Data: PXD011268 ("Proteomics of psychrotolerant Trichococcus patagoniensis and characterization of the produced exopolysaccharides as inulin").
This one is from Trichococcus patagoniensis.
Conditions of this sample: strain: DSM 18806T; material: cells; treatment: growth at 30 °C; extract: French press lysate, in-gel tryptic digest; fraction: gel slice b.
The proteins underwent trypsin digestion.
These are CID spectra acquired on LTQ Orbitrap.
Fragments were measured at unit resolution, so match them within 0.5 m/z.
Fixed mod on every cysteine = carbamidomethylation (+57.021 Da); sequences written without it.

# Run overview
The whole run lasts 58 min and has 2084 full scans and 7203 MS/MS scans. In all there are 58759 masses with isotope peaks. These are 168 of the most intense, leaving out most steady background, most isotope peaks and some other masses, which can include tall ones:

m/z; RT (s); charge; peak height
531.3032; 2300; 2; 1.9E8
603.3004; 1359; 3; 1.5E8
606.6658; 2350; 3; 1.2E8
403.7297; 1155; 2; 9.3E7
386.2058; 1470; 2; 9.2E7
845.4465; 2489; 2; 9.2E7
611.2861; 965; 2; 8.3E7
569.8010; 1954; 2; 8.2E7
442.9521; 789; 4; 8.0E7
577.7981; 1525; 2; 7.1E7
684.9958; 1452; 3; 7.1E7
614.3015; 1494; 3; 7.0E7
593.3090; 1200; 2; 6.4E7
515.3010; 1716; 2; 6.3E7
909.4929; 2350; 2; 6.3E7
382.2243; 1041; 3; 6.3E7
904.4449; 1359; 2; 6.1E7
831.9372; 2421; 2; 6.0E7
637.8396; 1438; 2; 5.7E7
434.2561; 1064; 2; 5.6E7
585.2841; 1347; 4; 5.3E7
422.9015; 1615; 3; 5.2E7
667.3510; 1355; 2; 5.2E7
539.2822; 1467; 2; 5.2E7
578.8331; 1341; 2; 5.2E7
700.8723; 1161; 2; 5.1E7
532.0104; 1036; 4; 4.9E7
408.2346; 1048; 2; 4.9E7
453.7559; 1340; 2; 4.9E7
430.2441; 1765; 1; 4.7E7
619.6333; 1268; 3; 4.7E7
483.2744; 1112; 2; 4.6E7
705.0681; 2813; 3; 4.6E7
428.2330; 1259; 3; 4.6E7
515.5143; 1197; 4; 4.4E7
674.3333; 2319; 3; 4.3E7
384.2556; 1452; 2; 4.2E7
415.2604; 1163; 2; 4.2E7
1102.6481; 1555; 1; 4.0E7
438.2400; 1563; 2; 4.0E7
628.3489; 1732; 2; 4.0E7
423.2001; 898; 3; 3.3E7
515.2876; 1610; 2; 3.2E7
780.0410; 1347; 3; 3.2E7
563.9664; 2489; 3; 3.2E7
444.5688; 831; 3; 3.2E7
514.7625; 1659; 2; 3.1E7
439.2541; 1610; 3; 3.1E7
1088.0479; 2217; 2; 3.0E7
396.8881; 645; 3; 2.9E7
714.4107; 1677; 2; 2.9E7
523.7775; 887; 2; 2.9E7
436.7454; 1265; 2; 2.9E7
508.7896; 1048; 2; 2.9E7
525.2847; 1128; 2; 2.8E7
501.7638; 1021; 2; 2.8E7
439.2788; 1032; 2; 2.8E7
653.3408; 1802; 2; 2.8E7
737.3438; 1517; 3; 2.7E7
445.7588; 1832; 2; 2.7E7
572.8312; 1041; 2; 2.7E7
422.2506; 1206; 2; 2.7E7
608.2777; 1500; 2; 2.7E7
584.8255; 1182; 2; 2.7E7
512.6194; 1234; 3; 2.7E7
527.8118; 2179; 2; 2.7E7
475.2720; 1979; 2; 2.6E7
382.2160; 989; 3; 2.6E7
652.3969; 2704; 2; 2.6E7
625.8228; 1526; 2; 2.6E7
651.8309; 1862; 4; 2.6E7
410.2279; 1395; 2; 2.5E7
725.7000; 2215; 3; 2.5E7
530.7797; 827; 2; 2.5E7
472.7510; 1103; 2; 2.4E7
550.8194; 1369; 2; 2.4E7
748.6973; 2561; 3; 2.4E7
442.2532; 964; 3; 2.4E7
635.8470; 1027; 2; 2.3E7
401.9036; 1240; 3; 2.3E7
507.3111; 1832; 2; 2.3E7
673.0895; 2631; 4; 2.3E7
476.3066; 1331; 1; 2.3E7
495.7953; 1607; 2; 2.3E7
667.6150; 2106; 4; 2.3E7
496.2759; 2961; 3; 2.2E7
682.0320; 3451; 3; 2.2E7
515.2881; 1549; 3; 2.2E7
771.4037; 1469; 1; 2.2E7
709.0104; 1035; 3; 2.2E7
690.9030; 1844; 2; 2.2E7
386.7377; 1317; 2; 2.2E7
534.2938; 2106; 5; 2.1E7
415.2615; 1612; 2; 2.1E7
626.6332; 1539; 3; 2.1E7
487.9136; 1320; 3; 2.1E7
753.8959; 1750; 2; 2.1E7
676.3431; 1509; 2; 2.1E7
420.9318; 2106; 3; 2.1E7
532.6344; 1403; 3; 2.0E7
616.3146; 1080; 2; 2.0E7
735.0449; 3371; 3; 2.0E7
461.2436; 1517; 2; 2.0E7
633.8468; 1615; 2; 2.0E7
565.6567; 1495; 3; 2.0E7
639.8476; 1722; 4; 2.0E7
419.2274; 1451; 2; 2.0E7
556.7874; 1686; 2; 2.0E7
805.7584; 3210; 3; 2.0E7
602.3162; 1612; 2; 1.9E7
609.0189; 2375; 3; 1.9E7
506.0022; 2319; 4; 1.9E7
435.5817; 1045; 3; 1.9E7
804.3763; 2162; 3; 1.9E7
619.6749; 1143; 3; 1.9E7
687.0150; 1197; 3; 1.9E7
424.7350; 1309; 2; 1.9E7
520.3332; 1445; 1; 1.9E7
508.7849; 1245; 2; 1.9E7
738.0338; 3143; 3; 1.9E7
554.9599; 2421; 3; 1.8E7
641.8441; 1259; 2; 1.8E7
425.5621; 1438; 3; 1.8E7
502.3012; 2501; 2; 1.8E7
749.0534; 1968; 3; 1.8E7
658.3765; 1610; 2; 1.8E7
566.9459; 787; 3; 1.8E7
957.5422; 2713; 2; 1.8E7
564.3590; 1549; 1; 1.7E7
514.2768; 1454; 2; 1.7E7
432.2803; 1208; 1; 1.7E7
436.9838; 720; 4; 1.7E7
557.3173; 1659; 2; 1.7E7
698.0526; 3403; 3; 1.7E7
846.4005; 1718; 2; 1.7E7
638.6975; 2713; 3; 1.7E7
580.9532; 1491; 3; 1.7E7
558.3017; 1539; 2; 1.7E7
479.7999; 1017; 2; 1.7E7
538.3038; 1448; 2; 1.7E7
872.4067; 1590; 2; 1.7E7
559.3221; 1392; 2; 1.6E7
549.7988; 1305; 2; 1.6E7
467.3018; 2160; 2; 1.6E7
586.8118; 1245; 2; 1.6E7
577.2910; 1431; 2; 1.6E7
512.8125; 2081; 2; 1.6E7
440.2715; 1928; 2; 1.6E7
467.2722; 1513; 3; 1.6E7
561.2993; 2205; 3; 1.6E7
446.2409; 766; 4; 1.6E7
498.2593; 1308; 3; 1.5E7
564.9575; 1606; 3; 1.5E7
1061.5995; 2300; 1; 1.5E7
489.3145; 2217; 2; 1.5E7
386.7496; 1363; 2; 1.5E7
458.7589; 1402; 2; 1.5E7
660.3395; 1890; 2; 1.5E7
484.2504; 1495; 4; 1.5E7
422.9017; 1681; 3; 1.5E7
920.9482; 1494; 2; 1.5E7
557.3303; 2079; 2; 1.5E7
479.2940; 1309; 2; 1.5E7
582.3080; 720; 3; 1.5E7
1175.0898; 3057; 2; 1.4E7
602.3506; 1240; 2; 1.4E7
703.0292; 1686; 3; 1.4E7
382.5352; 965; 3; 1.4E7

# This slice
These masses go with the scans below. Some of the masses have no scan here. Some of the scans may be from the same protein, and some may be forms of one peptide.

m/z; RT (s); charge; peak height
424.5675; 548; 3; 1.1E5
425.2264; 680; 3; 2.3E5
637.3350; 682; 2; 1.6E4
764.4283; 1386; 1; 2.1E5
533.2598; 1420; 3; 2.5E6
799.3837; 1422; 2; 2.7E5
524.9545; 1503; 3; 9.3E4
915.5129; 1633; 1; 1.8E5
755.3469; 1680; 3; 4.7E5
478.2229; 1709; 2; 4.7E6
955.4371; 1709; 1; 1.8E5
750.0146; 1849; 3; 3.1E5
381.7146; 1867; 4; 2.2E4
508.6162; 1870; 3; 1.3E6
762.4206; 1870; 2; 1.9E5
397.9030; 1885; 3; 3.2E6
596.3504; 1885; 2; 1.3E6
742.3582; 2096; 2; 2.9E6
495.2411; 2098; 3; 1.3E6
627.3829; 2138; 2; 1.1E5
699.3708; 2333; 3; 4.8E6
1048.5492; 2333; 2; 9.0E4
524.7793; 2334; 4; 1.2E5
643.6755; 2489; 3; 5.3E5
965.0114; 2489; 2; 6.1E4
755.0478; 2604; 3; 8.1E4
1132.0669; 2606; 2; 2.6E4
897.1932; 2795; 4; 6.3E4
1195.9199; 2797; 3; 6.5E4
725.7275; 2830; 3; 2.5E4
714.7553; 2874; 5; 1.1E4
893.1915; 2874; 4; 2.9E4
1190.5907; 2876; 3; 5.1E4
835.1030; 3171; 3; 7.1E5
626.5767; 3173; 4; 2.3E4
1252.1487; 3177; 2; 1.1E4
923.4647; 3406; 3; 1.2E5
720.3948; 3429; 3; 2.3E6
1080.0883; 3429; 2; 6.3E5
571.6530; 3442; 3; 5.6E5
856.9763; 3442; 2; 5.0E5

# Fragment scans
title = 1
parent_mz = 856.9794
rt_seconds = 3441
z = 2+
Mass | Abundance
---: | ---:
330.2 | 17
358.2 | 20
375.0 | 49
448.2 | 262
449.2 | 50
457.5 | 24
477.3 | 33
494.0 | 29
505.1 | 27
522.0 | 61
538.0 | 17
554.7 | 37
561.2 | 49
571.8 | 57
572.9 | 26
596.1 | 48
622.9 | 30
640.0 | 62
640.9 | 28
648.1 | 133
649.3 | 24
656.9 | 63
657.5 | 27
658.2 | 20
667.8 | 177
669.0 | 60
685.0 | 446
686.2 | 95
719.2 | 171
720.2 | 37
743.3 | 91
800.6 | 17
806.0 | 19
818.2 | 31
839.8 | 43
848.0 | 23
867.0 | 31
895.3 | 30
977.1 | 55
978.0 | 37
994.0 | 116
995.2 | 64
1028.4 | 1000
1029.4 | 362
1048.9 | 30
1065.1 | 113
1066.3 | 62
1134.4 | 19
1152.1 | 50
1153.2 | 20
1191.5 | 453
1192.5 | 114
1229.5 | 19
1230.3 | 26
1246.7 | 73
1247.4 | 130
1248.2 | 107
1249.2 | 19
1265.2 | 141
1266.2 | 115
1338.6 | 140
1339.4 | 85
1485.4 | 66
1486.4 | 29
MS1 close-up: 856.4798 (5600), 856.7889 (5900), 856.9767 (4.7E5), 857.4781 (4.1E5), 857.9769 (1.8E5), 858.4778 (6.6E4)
Peak identities: 448.2 y4, 561.2 y5 +I, 648.1 y6 +S, 719.2 y7 +A, 818.2 y8 +V, 1028.4 y10 +PL, 1191.5 y11 +Y, 596.1 y11++, 1338.6 y12 +F, 743.3 y13++ +F, 375.0 b3 +LNF, 522.0 b4 +F, 685.0 b5 +Y, 895.3 b7 +PL, 1065.1 b9 +VA, 505.1 b4-NH3, 1134.4 b10-H2O, 1247.4 b11-H2O, 494.0 a4, 449.2 y4 iso1, 649.3 y6 iso1, 686.2 b5 iso1, 720.2 y7 iso1, 1029.4 y10 iso1, 1066.3 b9 iso1, 1192.5 y11 iso1, 1248.2 b11-H2O iso1, 1339.4 y12 iso1
Peptide call: LNFFYPLVASIPGFK 99%
Source protein: Aminotransferase (C8U37_10782, A0A2T5ILL0)

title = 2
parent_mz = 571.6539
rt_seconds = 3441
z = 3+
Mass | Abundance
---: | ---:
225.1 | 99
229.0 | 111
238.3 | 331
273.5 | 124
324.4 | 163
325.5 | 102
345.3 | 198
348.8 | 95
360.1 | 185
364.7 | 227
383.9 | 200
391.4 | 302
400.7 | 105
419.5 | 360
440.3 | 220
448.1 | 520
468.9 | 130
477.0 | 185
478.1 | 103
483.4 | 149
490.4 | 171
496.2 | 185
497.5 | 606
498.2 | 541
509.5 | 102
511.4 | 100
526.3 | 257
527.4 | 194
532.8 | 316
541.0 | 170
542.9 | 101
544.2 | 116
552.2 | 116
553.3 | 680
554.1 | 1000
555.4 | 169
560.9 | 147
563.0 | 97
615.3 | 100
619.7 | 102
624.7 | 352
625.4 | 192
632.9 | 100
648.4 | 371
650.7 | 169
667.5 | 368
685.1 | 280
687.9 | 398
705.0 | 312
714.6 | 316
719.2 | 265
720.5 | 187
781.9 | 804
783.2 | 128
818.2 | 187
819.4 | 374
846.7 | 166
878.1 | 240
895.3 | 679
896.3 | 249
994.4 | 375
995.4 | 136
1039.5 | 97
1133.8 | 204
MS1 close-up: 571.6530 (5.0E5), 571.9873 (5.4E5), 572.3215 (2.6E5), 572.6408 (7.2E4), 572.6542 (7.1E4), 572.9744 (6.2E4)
The same neutral mass as scan 1, in a different charge state and at about the same time. The peaks in common include that scan's b5, b7, y4, y6, y7 and y8.
Peak identities: 448.1 y4, 648.4 y6 +SI, 719.2 y7 +A, 360.1 y7++, 818.2 y8 +V, 685.1 b5, 895.3 b7 +PL, 994.4 b8 +V, 497.5 b8++, 544.2 y5-NH3, 896.3 b7 iso1, 995.4 b8 iso1
Peptide call: LNFFYPLVASIPGFK 99%
Source protein: Aminotransferase (C8U37_10782, A0A2T5ILL0)

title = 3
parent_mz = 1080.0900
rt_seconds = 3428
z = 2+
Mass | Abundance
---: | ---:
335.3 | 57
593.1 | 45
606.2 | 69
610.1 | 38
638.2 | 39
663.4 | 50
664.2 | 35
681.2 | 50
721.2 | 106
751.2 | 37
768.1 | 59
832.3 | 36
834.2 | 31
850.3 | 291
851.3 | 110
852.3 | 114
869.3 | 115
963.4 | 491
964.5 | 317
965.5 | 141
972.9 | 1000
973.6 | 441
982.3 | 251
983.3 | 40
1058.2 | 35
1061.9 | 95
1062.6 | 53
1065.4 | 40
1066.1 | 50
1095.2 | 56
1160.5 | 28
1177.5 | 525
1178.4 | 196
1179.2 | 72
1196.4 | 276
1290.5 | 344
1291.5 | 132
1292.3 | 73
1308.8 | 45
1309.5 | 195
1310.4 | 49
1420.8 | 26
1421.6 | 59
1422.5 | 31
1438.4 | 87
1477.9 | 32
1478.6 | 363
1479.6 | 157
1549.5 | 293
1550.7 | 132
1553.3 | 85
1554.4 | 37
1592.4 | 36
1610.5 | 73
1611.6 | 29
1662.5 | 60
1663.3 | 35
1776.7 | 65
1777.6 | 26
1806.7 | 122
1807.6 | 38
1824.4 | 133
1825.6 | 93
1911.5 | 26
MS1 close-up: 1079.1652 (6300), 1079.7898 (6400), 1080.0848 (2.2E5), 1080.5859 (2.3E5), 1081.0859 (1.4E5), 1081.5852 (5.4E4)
Peak identities: 606.2 y6, 850.3 y8 +ED, 963.4 y9 +I, 1177.5 y11 +TL, 1290.5 y12 +I, 1478.6 y14 +GM, 1549.5 y15 +A, 1776.7 y17 +NL, 972.9 y19++ +PA, 610.1 b6, 681.2 b7 +A, 869.3 b9 +GM, 982.3 b10 +I, 1196.4 b12 +TL, 1309.5 b13 +I, 1160.5 y11-NH3, 593.1 b6-NH3, 664.2 b7-NH3, 852.3 b9-NH3, 1065.4 b11-H2O, 1806.7 b18-H2O, 721.2 y7 or b8-NH3, 964.5 y9 iso1, 983.3 b10 iso1, 1178.4 y11 iso1, 1291.5 y12 iso1, 1310.4 b13 iso1, 1479.6 y14 iso1, 1550.7 y15 iso1, 1777.6 y17 iso1, 1807.6 b18-H2O iso1
Peptide call: LTPANLAGMITLIEDGTISTK 99%
Source protein: Aspartyl/glutamyl-tRNA(Asn/Gln) amidotransferase subunit B (gatB, A0A2T5IMB8)

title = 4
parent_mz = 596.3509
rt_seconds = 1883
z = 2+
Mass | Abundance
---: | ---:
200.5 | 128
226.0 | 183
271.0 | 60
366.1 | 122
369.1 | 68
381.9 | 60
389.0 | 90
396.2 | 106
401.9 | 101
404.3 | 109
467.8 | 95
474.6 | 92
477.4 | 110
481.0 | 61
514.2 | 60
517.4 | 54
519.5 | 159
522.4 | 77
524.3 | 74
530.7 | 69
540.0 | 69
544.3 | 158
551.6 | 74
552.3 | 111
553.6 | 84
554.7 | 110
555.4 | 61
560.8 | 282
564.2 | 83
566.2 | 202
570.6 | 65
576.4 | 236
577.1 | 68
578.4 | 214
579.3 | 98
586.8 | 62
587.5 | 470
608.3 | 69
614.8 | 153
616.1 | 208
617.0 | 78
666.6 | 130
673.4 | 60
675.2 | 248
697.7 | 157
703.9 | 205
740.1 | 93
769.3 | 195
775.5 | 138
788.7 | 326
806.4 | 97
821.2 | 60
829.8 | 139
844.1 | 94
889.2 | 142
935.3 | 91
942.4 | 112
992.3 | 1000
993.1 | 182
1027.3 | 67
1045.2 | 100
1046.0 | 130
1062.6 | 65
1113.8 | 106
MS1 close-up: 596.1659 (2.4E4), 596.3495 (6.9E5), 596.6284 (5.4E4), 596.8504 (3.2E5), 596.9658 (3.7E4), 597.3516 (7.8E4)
Peak identities: 519.5 y4, 576.4 y5 +G, 788.7 y7 +LV, 992.3 y9 +GF, 200.5 b2 +AK, 404.3 b4 +GF, 517.4 b5 +L, 673.4 b7 +VG, 587.5 prec-H2O++, 993.1 y9 iso1
Peptide call: AKGFLVGQIMK 99%
Source protein: Aspartyl/glutamyl-tRNA(Asn/Gln) amidotransferase subunit B (gatB, A0A2T5IMB8)

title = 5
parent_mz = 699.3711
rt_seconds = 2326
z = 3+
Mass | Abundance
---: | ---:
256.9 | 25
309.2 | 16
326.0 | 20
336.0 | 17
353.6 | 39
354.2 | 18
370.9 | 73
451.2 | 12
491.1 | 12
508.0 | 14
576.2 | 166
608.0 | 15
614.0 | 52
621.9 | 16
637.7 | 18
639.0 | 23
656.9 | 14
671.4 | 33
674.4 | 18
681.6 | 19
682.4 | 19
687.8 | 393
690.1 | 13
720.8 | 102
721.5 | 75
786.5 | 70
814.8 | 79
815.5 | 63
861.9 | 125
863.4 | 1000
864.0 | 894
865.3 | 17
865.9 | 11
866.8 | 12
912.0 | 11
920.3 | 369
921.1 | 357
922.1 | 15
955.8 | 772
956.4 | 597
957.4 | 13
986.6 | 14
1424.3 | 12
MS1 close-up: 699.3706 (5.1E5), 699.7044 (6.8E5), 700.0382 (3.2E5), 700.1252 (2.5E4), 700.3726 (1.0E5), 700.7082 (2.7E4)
Peak identities: 671.4 y11++, 720.8 y12++ +V, 786.5 y13++ +M, 814.8 y14++ +G, 863.4 y15++ +P, 576.2 y15+++, 920.3 y16++ +N, 955.8 y17++ +A, 256.9 b3 +GQA, 370.9 b4 +N
Peptide call: GQANPGMVNQLLAQELEKR 99%
Source protein: Aspartyl/glutamyl-tRNA(Asn/Gln) amidotransferase subunit B (gatB, A0A2T5IMB8)

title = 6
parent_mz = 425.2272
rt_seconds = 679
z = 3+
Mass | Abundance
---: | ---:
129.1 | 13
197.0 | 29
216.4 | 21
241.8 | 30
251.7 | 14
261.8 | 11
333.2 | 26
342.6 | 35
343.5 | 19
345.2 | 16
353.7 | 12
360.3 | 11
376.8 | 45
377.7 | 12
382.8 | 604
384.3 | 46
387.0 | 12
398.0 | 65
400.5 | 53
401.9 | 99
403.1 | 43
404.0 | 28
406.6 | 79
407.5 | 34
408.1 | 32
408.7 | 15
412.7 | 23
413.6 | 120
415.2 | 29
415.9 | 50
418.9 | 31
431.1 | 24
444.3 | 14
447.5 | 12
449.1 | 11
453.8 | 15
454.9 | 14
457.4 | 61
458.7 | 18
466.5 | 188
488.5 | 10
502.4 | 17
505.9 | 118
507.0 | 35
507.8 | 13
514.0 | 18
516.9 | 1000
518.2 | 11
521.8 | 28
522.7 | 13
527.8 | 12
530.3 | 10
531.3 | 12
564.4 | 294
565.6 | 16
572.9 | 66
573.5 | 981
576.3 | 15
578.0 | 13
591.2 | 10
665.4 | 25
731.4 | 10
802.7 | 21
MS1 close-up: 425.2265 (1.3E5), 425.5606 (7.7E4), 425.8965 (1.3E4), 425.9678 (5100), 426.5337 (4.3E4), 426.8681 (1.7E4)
Peak identities: 665.4 y6, 333.2 y6++, 401.9 y7++ +H, 466.5 y8++ +E, 516.9 y9++ +T, 573.5 y10++ +L, 382.8 y10+++, 564.4 y10-H2O++
Peptide call: GALTEHYAAGKR 99%
Source protein: 23S rRNA (Cytosine1962-C5)-methyltransferase (C8U37_106115, A0A2T5IMC5)

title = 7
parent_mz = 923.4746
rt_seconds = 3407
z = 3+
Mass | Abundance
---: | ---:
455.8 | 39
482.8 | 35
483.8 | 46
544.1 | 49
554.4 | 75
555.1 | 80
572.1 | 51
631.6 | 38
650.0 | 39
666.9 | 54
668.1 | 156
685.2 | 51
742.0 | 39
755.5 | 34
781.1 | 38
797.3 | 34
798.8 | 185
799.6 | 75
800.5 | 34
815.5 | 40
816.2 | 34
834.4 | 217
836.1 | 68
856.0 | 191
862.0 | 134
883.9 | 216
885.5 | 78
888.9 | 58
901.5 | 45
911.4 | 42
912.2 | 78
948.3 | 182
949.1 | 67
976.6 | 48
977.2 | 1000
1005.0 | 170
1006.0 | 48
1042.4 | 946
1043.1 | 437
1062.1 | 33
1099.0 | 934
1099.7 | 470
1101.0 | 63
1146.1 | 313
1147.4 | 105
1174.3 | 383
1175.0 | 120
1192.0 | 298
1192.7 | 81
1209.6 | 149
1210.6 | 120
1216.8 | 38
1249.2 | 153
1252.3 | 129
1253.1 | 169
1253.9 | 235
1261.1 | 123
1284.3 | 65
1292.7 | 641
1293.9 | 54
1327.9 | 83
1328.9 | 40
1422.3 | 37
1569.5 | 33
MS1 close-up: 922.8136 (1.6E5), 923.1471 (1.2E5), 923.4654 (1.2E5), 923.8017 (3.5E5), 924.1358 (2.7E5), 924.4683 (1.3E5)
Peak identities: 755.5 y13++, 834.4 y15++ +SA, 883.9 y16++ +V, 948.3 y17++ +E, 977.2 y18++ +G, 1042.4 y19++ +M, 1099.0 y20++ +L, 1192.0 y21++ +W, 1249.2 y22++ +N, 1292.7 y23++ +S, 572.1 b5, 685.2 b6 +L, 1261.1 b23++, 885.5 y8-H2O, 1252.3 b23-H2O++
Peptide call: LASNWLMGEVSAYLNSEKVELADTK 99%
Source protein: Aspartyl/glutamyl-tRNA(Asn/Gln) amidotransferase subunit B (gatB, A0A2T5IMB8)

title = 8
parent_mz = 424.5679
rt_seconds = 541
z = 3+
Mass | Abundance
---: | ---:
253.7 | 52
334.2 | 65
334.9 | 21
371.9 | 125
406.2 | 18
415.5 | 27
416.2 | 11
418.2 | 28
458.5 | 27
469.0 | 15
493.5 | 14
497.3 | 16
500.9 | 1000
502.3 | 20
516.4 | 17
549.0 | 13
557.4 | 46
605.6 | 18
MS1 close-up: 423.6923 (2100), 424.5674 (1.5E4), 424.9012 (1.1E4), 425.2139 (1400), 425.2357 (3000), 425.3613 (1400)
Peak identities: 500.9 y8++, 334.2 y8+++, 557.4 y9++ +I, 371.9 b7++
Peptide call: ASIPEM[Oxidation]PAKRR 90%
Source protein: Aspartyl/glutamyl-tRNA(Asn/Gln) amidotransferase subunit B (gatB, A0A2T5IMB8)

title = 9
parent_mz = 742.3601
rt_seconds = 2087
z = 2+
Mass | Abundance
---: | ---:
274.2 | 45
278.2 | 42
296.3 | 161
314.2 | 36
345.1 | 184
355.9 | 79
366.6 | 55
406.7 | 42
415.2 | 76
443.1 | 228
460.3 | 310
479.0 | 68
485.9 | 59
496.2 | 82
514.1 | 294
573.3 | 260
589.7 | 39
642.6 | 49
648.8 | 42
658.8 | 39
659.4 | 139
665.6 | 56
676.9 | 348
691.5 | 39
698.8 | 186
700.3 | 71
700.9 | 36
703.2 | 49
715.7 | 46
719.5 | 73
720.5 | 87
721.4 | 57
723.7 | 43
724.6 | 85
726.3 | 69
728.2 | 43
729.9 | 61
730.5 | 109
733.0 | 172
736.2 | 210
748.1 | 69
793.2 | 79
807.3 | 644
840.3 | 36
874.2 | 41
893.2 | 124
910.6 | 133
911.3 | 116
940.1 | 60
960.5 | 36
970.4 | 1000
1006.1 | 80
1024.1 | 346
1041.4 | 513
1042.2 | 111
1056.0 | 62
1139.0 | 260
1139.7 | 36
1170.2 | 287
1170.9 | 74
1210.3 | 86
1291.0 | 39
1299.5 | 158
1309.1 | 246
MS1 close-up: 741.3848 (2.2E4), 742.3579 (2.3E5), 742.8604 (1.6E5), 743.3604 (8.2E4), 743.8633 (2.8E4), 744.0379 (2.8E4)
Peak identities: 274.2 y2 +VR, 345.1 y3 +A, 460.3 y4 +D, 573.3 y5 +L, 736.2 y6 +Y, 807.3 y7 +A, 970.4 y8 +Y, 1041.4 y9 +A, 1170.2 y10 +E, 1299.5 y11 +E, 698.8 y12++ +P, 443.1 b4, 514.1 b5 +A, 676.9 b6 +Y, 748.1 b7 +A, 1024.1 b9 +YL, 1210.3 b11 +DA, 496.2 b5-H2O, 893.2 b8-H2O, 415.2 a4, 733.0 prec-H2O++, 1042.2 y9 iso1
Peptide call: SPEEAYAYLDAVR 99%
Source protein: Aspartyl/glutamyl-tRNA(Asn/Gln) amidotransferase subunit B (gatB, A0A2T5IMB8)

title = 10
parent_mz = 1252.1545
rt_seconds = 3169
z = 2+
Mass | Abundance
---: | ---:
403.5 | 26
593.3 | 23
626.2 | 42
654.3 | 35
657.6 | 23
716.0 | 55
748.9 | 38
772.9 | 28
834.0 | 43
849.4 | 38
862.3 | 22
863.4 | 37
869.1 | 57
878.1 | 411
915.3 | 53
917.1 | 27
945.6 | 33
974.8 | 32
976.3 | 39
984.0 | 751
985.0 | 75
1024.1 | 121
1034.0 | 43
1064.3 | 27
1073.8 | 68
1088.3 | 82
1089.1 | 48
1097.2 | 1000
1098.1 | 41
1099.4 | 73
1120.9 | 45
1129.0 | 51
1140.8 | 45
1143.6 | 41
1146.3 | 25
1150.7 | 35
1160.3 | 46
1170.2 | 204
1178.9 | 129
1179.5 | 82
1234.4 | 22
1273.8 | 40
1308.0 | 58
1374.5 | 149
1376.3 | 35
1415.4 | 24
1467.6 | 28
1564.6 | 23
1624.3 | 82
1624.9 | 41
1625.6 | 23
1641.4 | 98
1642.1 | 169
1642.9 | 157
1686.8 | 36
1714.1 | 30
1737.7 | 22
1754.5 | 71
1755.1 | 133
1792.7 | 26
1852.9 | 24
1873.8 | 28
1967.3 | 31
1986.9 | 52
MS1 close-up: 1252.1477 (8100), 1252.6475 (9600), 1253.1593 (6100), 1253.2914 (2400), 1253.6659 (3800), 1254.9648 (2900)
Peak identities: 945.6 y7, 1073.8 y8 +Q, 1273.8 y10 +IS, 1374.5 y11 +T, 772.9 y13++ +GL, 1642.1 y14 +P, 1755.1 y15 +L, 878.1 y15++, 1967.3 y17 +PD, 984.0 y17++, 1097.2 y19++ +PE, 862.3 b7, 1873.8 b16, 1986.9 b17 +I, 1179.5 b20++ +DRV, 1143.6 y9-NH3, 1624.9 y14-NH3, 1852.9 y16-NH3, 1088.3 y19-H2O++
Peptide call: YFPEPDLPGLTISQEWIDRVK 99%
Source protein: Aspartyl/glutamyl-tRNA(Asn/Gln) amidotransferase subunit B (gatB, A0A2T5IMB8)

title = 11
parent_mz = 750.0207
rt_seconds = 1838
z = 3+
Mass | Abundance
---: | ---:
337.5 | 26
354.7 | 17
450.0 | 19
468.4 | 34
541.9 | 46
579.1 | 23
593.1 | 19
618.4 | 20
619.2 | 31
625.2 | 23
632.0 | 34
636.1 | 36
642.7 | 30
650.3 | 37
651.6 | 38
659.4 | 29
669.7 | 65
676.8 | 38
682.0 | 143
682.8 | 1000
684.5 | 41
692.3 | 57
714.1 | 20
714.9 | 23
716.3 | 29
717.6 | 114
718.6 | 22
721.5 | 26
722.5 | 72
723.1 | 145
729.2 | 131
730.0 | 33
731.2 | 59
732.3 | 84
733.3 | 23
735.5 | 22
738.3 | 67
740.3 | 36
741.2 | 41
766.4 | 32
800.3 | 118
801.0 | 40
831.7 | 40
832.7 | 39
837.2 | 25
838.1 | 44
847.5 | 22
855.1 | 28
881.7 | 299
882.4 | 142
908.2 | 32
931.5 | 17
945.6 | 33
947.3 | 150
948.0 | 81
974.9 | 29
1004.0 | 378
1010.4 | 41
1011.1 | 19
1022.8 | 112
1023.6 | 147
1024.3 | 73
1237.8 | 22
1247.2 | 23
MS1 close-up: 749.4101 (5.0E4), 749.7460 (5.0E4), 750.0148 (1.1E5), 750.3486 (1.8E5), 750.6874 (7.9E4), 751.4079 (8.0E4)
Peak identities: 541.9 y9++, 800.3 y14++, 881.7 y15++ +Y, 1004.0 y17++ +IM, 732.3 b6-H2O, 847.5 b7-H2O, 1023.6 a9, 947.3 y16++ or b8-NH3
Peptide call: QIIMYTDVSDVKM[Oxidation]EEGSMR 95% / QIIMYTDVSDVKMEEGSM[Oxidation]R 5%
The fragments leave the site open.
Source protein: Aspartyl/glutamyl-tRNA(Asn/Gln) amidotransferase subunit B (gatB, A0A2T5IMB8)

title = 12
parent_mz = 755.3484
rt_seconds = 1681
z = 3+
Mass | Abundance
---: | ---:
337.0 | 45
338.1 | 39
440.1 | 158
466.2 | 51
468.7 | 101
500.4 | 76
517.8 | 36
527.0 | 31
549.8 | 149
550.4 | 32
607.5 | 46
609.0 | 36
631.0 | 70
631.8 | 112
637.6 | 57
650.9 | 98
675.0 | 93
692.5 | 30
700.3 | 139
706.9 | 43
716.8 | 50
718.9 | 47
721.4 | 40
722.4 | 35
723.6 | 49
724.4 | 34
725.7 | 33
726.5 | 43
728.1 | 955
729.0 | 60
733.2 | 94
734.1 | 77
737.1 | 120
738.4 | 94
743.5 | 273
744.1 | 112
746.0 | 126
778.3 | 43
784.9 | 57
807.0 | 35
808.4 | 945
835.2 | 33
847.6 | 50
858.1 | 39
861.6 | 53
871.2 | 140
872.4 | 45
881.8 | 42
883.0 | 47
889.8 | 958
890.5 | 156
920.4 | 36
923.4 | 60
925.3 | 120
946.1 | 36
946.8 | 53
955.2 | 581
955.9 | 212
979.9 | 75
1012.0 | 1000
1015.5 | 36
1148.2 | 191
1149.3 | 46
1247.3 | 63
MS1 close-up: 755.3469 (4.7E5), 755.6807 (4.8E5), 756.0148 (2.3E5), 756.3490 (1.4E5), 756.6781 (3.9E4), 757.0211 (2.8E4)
Relative to scan 11, this peptide measures about 15.98 Da heavier. Moved by the same mass, divided by the ion's charge: that scan's y9++ to 549.8, y14++ to 808.4, y15++ to 889.8, y17++ to 1012.0.
Peak identities: 466.2 y4, 871.2 y7 +M[Oxidation]EE, 549.8 y9++ +VK, 607.5 y10++ +D, 650.9 y11++ +S, 700.3 y12++ +V, 808.4 y14++ +TD, 889.8 y15++ +Y, 955.2 y16++ +M, 1012.0 y17++ +I, 675.0 y17+++, 872.4 y7 iso1
Peptide call: QIIMYTDVSDVKM[Oxidation]EEGSM[Oxidation]R 99%
Source protein: Aspartyl/glutamyl-tRNA(Asn/Gln) amidotransferase subunit B (gatB, A0A2T5IMB8)

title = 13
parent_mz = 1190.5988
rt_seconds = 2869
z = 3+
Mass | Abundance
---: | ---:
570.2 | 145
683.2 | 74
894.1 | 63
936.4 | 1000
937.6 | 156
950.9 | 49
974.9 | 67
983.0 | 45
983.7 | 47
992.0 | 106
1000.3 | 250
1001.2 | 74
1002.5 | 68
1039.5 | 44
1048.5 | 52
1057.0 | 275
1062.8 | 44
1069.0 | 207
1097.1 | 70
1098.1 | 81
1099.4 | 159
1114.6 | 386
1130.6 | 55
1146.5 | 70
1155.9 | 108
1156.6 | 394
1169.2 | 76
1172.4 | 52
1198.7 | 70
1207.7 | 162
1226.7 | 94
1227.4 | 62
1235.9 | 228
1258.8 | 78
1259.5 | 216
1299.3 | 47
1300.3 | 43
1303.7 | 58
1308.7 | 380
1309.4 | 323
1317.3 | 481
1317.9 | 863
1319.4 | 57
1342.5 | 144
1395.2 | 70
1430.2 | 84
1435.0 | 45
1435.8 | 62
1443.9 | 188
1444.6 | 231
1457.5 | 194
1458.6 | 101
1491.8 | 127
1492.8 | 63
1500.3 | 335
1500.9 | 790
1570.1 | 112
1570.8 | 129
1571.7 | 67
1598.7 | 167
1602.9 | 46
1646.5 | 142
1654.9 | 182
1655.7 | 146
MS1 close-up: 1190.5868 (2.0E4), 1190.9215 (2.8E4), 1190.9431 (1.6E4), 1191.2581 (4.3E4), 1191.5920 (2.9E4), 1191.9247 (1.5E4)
Peak identities: 570.2 y5, 683.2 y6 +L, 936.4 y9 +PGV, 1099.4 y10 +Y, 1156.6 y11 +G, 1342.5 y12 +W, 1457.5 y13 +D, 1570.8 y14 +I, 1155.9 y21++, 1602.9 y30++, 1069.0 y30+++, 1098.1 y31+++ +S, 1002.5 b9, 1259.5 b12 +GAE, 950.9 b18++, 1057.0 b20++ +VI, 1114.6 b21++ +D, 1207.7 b22++ +W, 1235.9 b23++ +G, 1317.9 b24++ +Y, 1444.6 b27++ +PGV, 1500.9 b28++ +L, 1598.7 b30++ +PV, 1654.9 b31++ +I, 1308.7 b24-H2O++, 1435.0 b27-H2O++, 1491.8 b28-H2O++, 1000.3 b19++ or y18++, 1646.5 y31++ or b31-H2O++, 937.6 y9 iso1, 1458.6 y13 iso1
Peptide call: MFSPSPAHFGAEPNTNTNVIDWGYPGVLPVINK 99%
Source protein: Aspartyl/glutamyl-tRNA(Asn/Gln) amidotransferase subunit B (gatB, A0A2T5IMB8)

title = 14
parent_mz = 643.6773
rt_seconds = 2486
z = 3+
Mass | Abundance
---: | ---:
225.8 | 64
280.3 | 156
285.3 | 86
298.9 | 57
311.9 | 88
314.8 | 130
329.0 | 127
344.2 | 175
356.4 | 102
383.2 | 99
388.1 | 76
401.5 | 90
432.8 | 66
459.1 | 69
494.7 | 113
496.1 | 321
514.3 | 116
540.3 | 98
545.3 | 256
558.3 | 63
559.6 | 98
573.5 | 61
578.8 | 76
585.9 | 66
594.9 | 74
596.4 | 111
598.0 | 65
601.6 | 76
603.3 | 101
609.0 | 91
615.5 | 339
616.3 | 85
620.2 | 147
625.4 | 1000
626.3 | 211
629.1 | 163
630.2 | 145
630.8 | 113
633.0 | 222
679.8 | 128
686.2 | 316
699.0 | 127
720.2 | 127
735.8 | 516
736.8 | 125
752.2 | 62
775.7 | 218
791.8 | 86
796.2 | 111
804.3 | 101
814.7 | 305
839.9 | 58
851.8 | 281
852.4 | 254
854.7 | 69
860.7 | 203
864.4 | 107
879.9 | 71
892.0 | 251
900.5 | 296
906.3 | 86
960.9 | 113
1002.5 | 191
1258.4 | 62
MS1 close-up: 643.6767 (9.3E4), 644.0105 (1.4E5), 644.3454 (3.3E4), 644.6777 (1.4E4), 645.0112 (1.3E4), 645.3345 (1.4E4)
Peak identities: 459.1 y5, 558.3 y6 +V, 594.9 y12++, 851.8 y16++, 854.7 b7, 686.2 b12++, 735.8 b13++ +V, 892.0 b17++, 344.2 y4-H2O, 540.3 y6-H2O, 585.9 y12-H2O++
Peptide call: ILETFHLPSDFAVPAGSK 99%
Source protein: 23S rRNA (Cytosine1962-C5)-methyltransferase (C8U37_106115, A0A2T5IMC5)

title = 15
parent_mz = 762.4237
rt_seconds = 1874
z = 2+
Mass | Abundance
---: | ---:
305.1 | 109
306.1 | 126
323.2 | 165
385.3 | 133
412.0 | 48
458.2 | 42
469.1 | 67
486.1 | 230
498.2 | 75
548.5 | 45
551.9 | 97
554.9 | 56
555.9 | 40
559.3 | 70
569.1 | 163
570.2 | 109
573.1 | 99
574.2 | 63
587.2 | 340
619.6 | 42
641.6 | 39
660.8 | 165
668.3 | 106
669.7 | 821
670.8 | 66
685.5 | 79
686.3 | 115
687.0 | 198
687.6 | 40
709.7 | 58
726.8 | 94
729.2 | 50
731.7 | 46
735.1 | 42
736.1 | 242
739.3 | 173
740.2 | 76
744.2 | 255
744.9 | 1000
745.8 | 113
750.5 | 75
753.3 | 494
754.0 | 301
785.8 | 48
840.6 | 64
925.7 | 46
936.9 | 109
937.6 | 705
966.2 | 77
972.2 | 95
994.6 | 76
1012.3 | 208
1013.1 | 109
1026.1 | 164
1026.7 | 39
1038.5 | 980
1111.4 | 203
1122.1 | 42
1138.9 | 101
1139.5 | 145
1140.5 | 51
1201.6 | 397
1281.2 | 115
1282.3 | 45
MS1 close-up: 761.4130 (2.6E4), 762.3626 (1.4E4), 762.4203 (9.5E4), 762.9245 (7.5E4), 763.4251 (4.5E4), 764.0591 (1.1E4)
Peak identities: 385.3 y3 +PLR, 498.2 y4 +L, 668.3 y6 +GI, 739.3 y7 +A, 840.6 y8 +T, 937.6 y9 +P, 1038.5 y10 +T, 1201.6 y11 +Y, 669.7 y12++ +H, 726.8 y13++ +N, 323.2 b3 +ANH, 486.1 b4 +Y, 587.2 b5 +T, 1139.5 b11, 660.8 y12-H2O++, 305.1 b3-H2O, 306.1 b3-NH3, 469.1 b4-NH3, 569.1 b5-H2O, 458.2 a4, 559.3 a5, 753.3 prec-H2O++, 740.2 y7 iso1, 1140.5 b11 iso1
Peptide call: ANHYTPTAGILPLR 99%
Source protein: Aminotransferase (C8U37_10782, A0A2T5ILL0)

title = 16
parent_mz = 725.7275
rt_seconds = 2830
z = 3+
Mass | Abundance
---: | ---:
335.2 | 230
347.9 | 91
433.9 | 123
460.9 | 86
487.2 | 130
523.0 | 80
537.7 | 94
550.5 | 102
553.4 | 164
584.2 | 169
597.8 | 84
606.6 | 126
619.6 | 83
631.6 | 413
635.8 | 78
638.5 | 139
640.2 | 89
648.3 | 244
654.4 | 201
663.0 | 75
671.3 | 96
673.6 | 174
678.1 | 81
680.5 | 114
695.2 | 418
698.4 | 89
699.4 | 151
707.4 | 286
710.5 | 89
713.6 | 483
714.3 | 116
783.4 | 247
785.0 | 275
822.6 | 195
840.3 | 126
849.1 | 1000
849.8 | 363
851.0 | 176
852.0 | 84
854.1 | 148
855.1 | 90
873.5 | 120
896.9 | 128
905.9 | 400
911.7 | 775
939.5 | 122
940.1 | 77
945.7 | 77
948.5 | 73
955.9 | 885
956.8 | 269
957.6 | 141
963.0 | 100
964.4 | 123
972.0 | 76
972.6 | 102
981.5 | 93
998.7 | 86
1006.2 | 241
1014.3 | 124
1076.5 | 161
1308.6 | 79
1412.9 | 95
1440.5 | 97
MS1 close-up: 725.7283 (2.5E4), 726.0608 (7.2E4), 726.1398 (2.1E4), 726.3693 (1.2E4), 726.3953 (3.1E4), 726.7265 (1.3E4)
Peak identities: 335.2 y3 +STK, 1076.5 y10, 783.4 y15++, 840.3 y16++ +L, 896.9 y17++ +N, 998.7 b10, 550.5 b11++ +T, 964.4 b19++, 945.7 y9-H2O, 972.0 y19-H2O++, 597.8 b12-H2O++, 1308.6 b13-NH3, 654.4 b13-H2O++, 955.9 b19-H2O++, 1006.2 b20-H2O++, 606.6 y6 or b12++, 710.5 y13-H2O++ or a8, 981.5 y19++ or b10-NH3
Peptide call: LTPANLAGM[Oxidation]ITLIEDGTISTK 90%
Source protein: Aspartyl/glutamyl-tRNA(Asn/Gln) amidotransferase subunit B (gatB, A0A2T5IMB8)

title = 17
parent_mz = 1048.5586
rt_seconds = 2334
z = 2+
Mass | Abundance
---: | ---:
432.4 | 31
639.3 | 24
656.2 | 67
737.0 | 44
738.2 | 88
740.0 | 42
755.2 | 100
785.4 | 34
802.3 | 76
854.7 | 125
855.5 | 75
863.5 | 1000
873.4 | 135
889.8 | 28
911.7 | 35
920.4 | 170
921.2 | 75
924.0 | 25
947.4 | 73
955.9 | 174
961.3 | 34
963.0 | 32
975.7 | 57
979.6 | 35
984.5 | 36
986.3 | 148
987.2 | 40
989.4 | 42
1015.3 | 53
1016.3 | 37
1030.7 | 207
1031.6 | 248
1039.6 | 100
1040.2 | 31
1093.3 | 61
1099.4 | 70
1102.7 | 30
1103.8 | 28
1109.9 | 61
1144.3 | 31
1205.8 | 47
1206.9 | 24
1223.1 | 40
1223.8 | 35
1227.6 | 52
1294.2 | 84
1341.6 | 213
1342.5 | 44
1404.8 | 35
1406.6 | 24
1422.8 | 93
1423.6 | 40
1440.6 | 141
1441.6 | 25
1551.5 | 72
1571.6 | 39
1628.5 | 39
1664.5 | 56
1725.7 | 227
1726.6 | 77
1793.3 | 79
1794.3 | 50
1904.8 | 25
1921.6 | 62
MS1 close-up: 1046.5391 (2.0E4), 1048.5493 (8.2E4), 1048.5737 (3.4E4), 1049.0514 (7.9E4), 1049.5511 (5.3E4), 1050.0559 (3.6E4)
Same neutral mass as scan 5, in a different charge state and at about the same time. Shared peaks include scan 5's y15++, y16++ and y17++.
Peak identities: 802.3 y6, 873.4 y7 +A, 986.3 y8 +L, 1099.4 y9 +L, 1227.6 y10 +Q, 1341.6 y11 +N, 1440.6 y12 +V, 1571.6 y13 +M, 1725.7 y15 +PG, 863.5 y15++, 920.4 y16++ +N, 955.9 y17++ +A, 755.2 b8, 1294.2 b13, 1551.5 b15 +QE, 1664.5 b16 +L, 1921.6 b18 +EK, 785.4 y6-NH3, 1423.6 y12-NH3, 639.3 b7-NH3, 738.2 b8-NH3, 1093.3 b11-NH3, 1904.8 b18-NH3, 854.7 y15-H2O++ or y15-NH3++, 1422.8 b14 or y12-H2O, 1039.6 prec-H2O++, 987.2 y8 iso1, 1342.5 y11 iso1, 1441.6 y12 iso1, 1726.6 y15 iso1
Peptide call: GQANPGMVNQLLAQELEKR 99%
Source protein: Aspartyl/glutamyl-tRNA(Asn/Gln) amidotransferase subunit B (gatB, A0A2T5IMB8)

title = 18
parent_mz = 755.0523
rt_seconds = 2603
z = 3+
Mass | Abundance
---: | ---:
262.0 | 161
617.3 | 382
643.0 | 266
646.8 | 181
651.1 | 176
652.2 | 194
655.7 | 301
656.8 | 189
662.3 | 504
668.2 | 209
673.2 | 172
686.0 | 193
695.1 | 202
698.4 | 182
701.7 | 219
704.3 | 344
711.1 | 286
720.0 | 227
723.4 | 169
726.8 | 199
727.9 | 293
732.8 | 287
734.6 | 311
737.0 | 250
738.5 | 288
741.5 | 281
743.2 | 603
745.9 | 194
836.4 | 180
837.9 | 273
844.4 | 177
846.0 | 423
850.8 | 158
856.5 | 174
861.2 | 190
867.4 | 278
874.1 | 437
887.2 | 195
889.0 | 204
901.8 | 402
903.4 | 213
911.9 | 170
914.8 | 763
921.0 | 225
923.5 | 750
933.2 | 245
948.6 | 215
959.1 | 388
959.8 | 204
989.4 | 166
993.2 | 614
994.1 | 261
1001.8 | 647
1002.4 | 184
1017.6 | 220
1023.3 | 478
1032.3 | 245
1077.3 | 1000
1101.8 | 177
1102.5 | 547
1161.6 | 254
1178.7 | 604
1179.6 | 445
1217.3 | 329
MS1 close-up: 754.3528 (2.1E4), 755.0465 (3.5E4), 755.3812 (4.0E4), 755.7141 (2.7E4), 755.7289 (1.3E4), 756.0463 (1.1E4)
Peak identities: 617.3 y6, 933.2 y9 +SND, 1161.6 y11 +DI, 846.0 y16++, 1001.8 y19++ +PNT, 704.3 b6, 989.4 b9 +LDG, 1102.5 b10 +I, 1217.3 b11 +D, 959.8 b18++, 1023.3 b19++ +Q, 914.8 b17-H2O++
Peptide call: FLPNTMLDGIDISNDTVAQAK 99%
Source protein: Putative peptidoglycan binding protein (C8U37_11755, A0A2T5IF40)

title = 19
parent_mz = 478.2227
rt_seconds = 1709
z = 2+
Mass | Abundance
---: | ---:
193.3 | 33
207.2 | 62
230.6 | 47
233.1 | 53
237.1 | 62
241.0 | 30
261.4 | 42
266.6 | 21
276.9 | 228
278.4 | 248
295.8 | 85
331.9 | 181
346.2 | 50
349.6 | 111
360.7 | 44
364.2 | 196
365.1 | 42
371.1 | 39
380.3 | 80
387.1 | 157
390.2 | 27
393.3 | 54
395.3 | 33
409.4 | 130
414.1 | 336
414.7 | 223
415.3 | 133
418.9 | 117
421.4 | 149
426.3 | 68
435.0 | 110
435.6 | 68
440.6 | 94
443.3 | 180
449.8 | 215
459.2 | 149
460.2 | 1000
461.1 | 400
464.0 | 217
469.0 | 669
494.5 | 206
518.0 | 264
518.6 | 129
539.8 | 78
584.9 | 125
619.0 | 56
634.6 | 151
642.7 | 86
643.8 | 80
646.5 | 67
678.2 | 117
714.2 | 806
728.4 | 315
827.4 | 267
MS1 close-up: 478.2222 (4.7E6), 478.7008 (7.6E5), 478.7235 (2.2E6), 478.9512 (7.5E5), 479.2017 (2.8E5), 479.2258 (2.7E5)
Peak identities: 714.2 y5, 827.4 y6 +I, 414.1 y6++, 449.8 y7++ +A, 371.1 b4, 678.2 b6 +FC, 469.0 prec-H2O++
Peptide call: GAIEFCMK 85% / none of these 15%
Source protein: Aspartyl/glutamyl-tRNA(Asn/Gln) amidotransferase subunit B (gatB, A0A2T5IMB8)

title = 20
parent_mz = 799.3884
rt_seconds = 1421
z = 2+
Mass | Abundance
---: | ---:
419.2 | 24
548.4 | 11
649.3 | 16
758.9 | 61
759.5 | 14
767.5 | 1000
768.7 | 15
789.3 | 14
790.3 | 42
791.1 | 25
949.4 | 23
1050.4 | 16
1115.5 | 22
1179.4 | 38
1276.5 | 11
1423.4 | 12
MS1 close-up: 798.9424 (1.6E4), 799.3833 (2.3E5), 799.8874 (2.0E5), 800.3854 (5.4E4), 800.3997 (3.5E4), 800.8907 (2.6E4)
Peak identities: 1179.4 y10, 419.2 b3 +RFD, 790.3 prec-H2O++
Peptide call: RFDETNGETILM[Oxidation]R 90%
Source protein: Aspartyl/glutamyl-tRNA(Asn/Gln) amidotransferase subunit B (gatB, A0A2T5IMB8)

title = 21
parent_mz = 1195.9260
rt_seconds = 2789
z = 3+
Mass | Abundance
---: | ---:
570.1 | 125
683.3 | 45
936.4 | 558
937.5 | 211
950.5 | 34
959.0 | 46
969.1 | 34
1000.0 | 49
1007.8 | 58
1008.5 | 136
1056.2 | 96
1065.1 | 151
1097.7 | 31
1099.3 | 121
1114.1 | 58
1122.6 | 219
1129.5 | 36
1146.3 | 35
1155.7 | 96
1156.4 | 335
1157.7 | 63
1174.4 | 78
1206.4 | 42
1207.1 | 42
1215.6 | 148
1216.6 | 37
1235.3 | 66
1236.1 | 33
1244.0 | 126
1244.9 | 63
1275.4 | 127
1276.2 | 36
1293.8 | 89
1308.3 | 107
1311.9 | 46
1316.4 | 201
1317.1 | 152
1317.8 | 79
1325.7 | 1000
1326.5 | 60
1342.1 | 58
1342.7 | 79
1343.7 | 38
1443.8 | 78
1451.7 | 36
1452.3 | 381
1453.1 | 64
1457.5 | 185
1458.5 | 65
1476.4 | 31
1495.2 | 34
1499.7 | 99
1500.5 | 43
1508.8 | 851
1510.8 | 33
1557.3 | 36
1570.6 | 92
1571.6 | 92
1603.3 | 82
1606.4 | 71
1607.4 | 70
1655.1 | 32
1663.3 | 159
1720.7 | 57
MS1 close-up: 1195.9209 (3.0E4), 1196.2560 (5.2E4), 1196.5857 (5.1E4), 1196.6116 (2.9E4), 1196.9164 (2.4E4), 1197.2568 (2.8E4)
Compared with scan 13, the neutral mass is about 15.98 Da heavier. Shared peaks include that scan's y9, y10, y11, y12, y13, y14, y21++ and y30++. Moved by the same mass, divided by the ion's charge: scan 13's b12 to 1275.4, b18++ to 959.0, b20++ to 1065.1, b21++ to 1122.6, b22++ to 1215.6.
Peak identities: 570.1 y5, 683.3 y6 +L, 936.4 y9 +PGV, 1099.3 y10 +Y, 1156.4 y11 +G, 1342.7 y12 +W, 1457.5 y13 +D, 1570.6 y14 +I, 1155.7 y21++, 1510.8 y28++, 1603.3 y30++ +PS, 1146.3 b11, 1275.4 b12 +E, 959.0 b18++, 1008.5 b19++ +V, 1065.1 b20++ +I, 1122.6 b21++ +D, 1215.6 b22++ +W, 1244.0 b23++ +G, 1325.7 b24++ +Y, 1452.3 b27++ +PGV, 1508.8 b28++ +L, 1557.3 b29++ +P, 1663.3 b31++ +VI, 1206.4 b22-H2O++, 1316.4 b24-H2O++, 1499.7 b28-H2O++, 1056.2 b20-H2O++ or b20-NH3++, 937.5 y9 iso1, 1343.7 y12 iso1, 1458.5 y13 iso1, 1571.6 y14 iso1
Peptide call: M[Oxidation]FSPSPAHFGAEPNTNTNVIDWGYPGVLPVINK 99%
Source protein: Aspartyl/glutamyl-tRNA(Asn/Gln) amidotransferase subunit B (gatB, A0A2T5IMB8)

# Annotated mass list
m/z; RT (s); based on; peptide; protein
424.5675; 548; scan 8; ASIPEM[Oxidation]PAKRR; gatB
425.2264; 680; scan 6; GALTEHYAAGKR; 23S rRNA (Cytosine1962-C5)-methyltransferase (A0A2T5IMC5)
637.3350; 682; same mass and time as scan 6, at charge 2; GALTEHYAAGKR; 23S rRNA (Cytosine1962-C5)-methyltransferase (A0A2T5IMC5)
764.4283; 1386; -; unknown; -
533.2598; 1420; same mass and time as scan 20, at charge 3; RFDETNGETILM[Oxidation]R; gatB
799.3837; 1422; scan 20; RFDETNGETILM[Oxidation]R; gatB
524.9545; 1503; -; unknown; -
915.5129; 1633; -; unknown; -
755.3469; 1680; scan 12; QIIMYTDVSDVKM[Oxidation]EEGSM[Oxidation]R; gatB
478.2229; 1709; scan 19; GAIEFCMK; gatB
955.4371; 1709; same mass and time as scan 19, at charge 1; GAIEFCMK; gatB
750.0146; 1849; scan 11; QIIMYTDVSDVKM[Oxidation]EEGSMR (site uncertain); gatB
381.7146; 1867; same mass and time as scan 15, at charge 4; ANHYTPTAGILPLR; Aminotransferase (A0A2T5ILL0)
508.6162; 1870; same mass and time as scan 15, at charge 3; ANHYTPTAGILPLR; Aminotransferase (A0A2T5ILL0)
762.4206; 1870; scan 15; ANHYTPTAGILPLR; Aminotransferase (A0A2T5ILL0)
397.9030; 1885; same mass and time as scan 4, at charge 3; AKGFLVGQIMK; gatB
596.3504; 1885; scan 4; AKGFLVGQIMK; gatB
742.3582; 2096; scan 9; SPEEAYAYLDAVR; gatB
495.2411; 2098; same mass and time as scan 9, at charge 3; SPEEAYAYLDAVR; gatB
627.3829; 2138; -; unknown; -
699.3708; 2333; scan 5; GQANPGMVNQLLAQELEKR; gatB
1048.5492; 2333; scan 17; GQANPGMVNQLLAQELEKR; gatB
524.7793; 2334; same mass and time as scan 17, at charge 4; GQANPGMVNQLLAQELEKR; gatB
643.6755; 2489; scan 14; ILETFHLPSDFAVPAGSK; 23S rRNA (Cytosine1962-C5)-methyltransferase (A0A2T5IMC5)
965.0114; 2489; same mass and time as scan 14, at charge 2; ILETFHLPSDFAVPAGSK; 23S rRNA (Cytosine1962-C5)-methyltransferase (A0A2T5IMC5)
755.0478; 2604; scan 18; FLPNTMLDGIDISNDTVAQAK; Putative peptidoglycan binding protein (A0A2T5IF40)
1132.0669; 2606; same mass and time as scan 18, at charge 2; FLPNTMLDGIDISNDTVAQAK; Putative peptidoglycan binding protein (A0A2T5IF40)
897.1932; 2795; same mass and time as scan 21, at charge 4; M[Oxidation]FSPSPAHFGAEPNTNTNVIDWGYPGVLPVINK; gatB
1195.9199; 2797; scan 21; M[Oxidation]FSPSPAHFGAEPNTNTNVIDWGYPGVLPVINK; gatB
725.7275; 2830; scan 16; LTPANLAGM[Oxidation]ITLIEDGTISTK; gatB
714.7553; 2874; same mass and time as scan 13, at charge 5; MFSPSPAHFGAEPNTNTNVIDWGYPGVLPVINK; gatB
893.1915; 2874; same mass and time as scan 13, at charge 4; MFSPSPAHFGAEPNTNTNVIDWGYPGVLPVINK; gatB
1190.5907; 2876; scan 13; MFSPSPAHFGAEPNTNTNVIDWGYPGVLPVINK; gatB
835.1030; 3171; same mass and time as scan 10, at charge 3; YFPEPDLPGLTISQEWIDRVK; gatB
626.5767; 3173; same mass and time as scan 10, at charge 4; YFPEPDLPGLTISQEWIDRVK; gatB
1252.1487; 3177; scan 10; YFPEPDLPGLTISQEWIDRVK; gatB
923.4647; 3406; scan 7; LASNWLMGEVSAYLNSEKVELADTK; gatB
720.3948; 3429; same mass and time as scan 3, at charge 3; LTPANLAGMITLIEDGTISTK; gatB
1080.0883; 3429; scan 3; LTPANLAGMITLIEDGTISTK; gatB
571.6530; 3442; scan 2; LNFFYPLVASIPGFK; Aminotransferase (A0A2T5ILL0)
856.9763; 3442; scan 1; LNFFYPLVASIPGFK; Aminotransferase (A0A2T5ILL0)

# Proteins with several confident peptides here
- Scans 1, 2 and 15: 2 peptides of Aminotransferase (C8U37_10782, A0A2T5ILL0). These scans cover residues 62-75 and 302-316 of its 396 residues.
- Scans 3, 4, 5, 7, 8, 9, 10, 11, 12, 13, 16, 17, 19, 20 and 21: 11 peptides of Aspartyl/glutamyl-tRNA(Asn/Gln) amidotransferase subunit B (gatB, A0A2T5IMB8). These scans cover residues 21-61, 160-191, 248-260, 270-301, 340-385, 444-454 and 458-476 of its 476 residues.
- Scans 6 and 14: 2 peptides of 23S rRNA (Cytosine1962-C5)-methyltransferase (C8U37_106115, A0A2T5IMC5). These scans cover residues 208-219 and 362-379 of its 394 residues.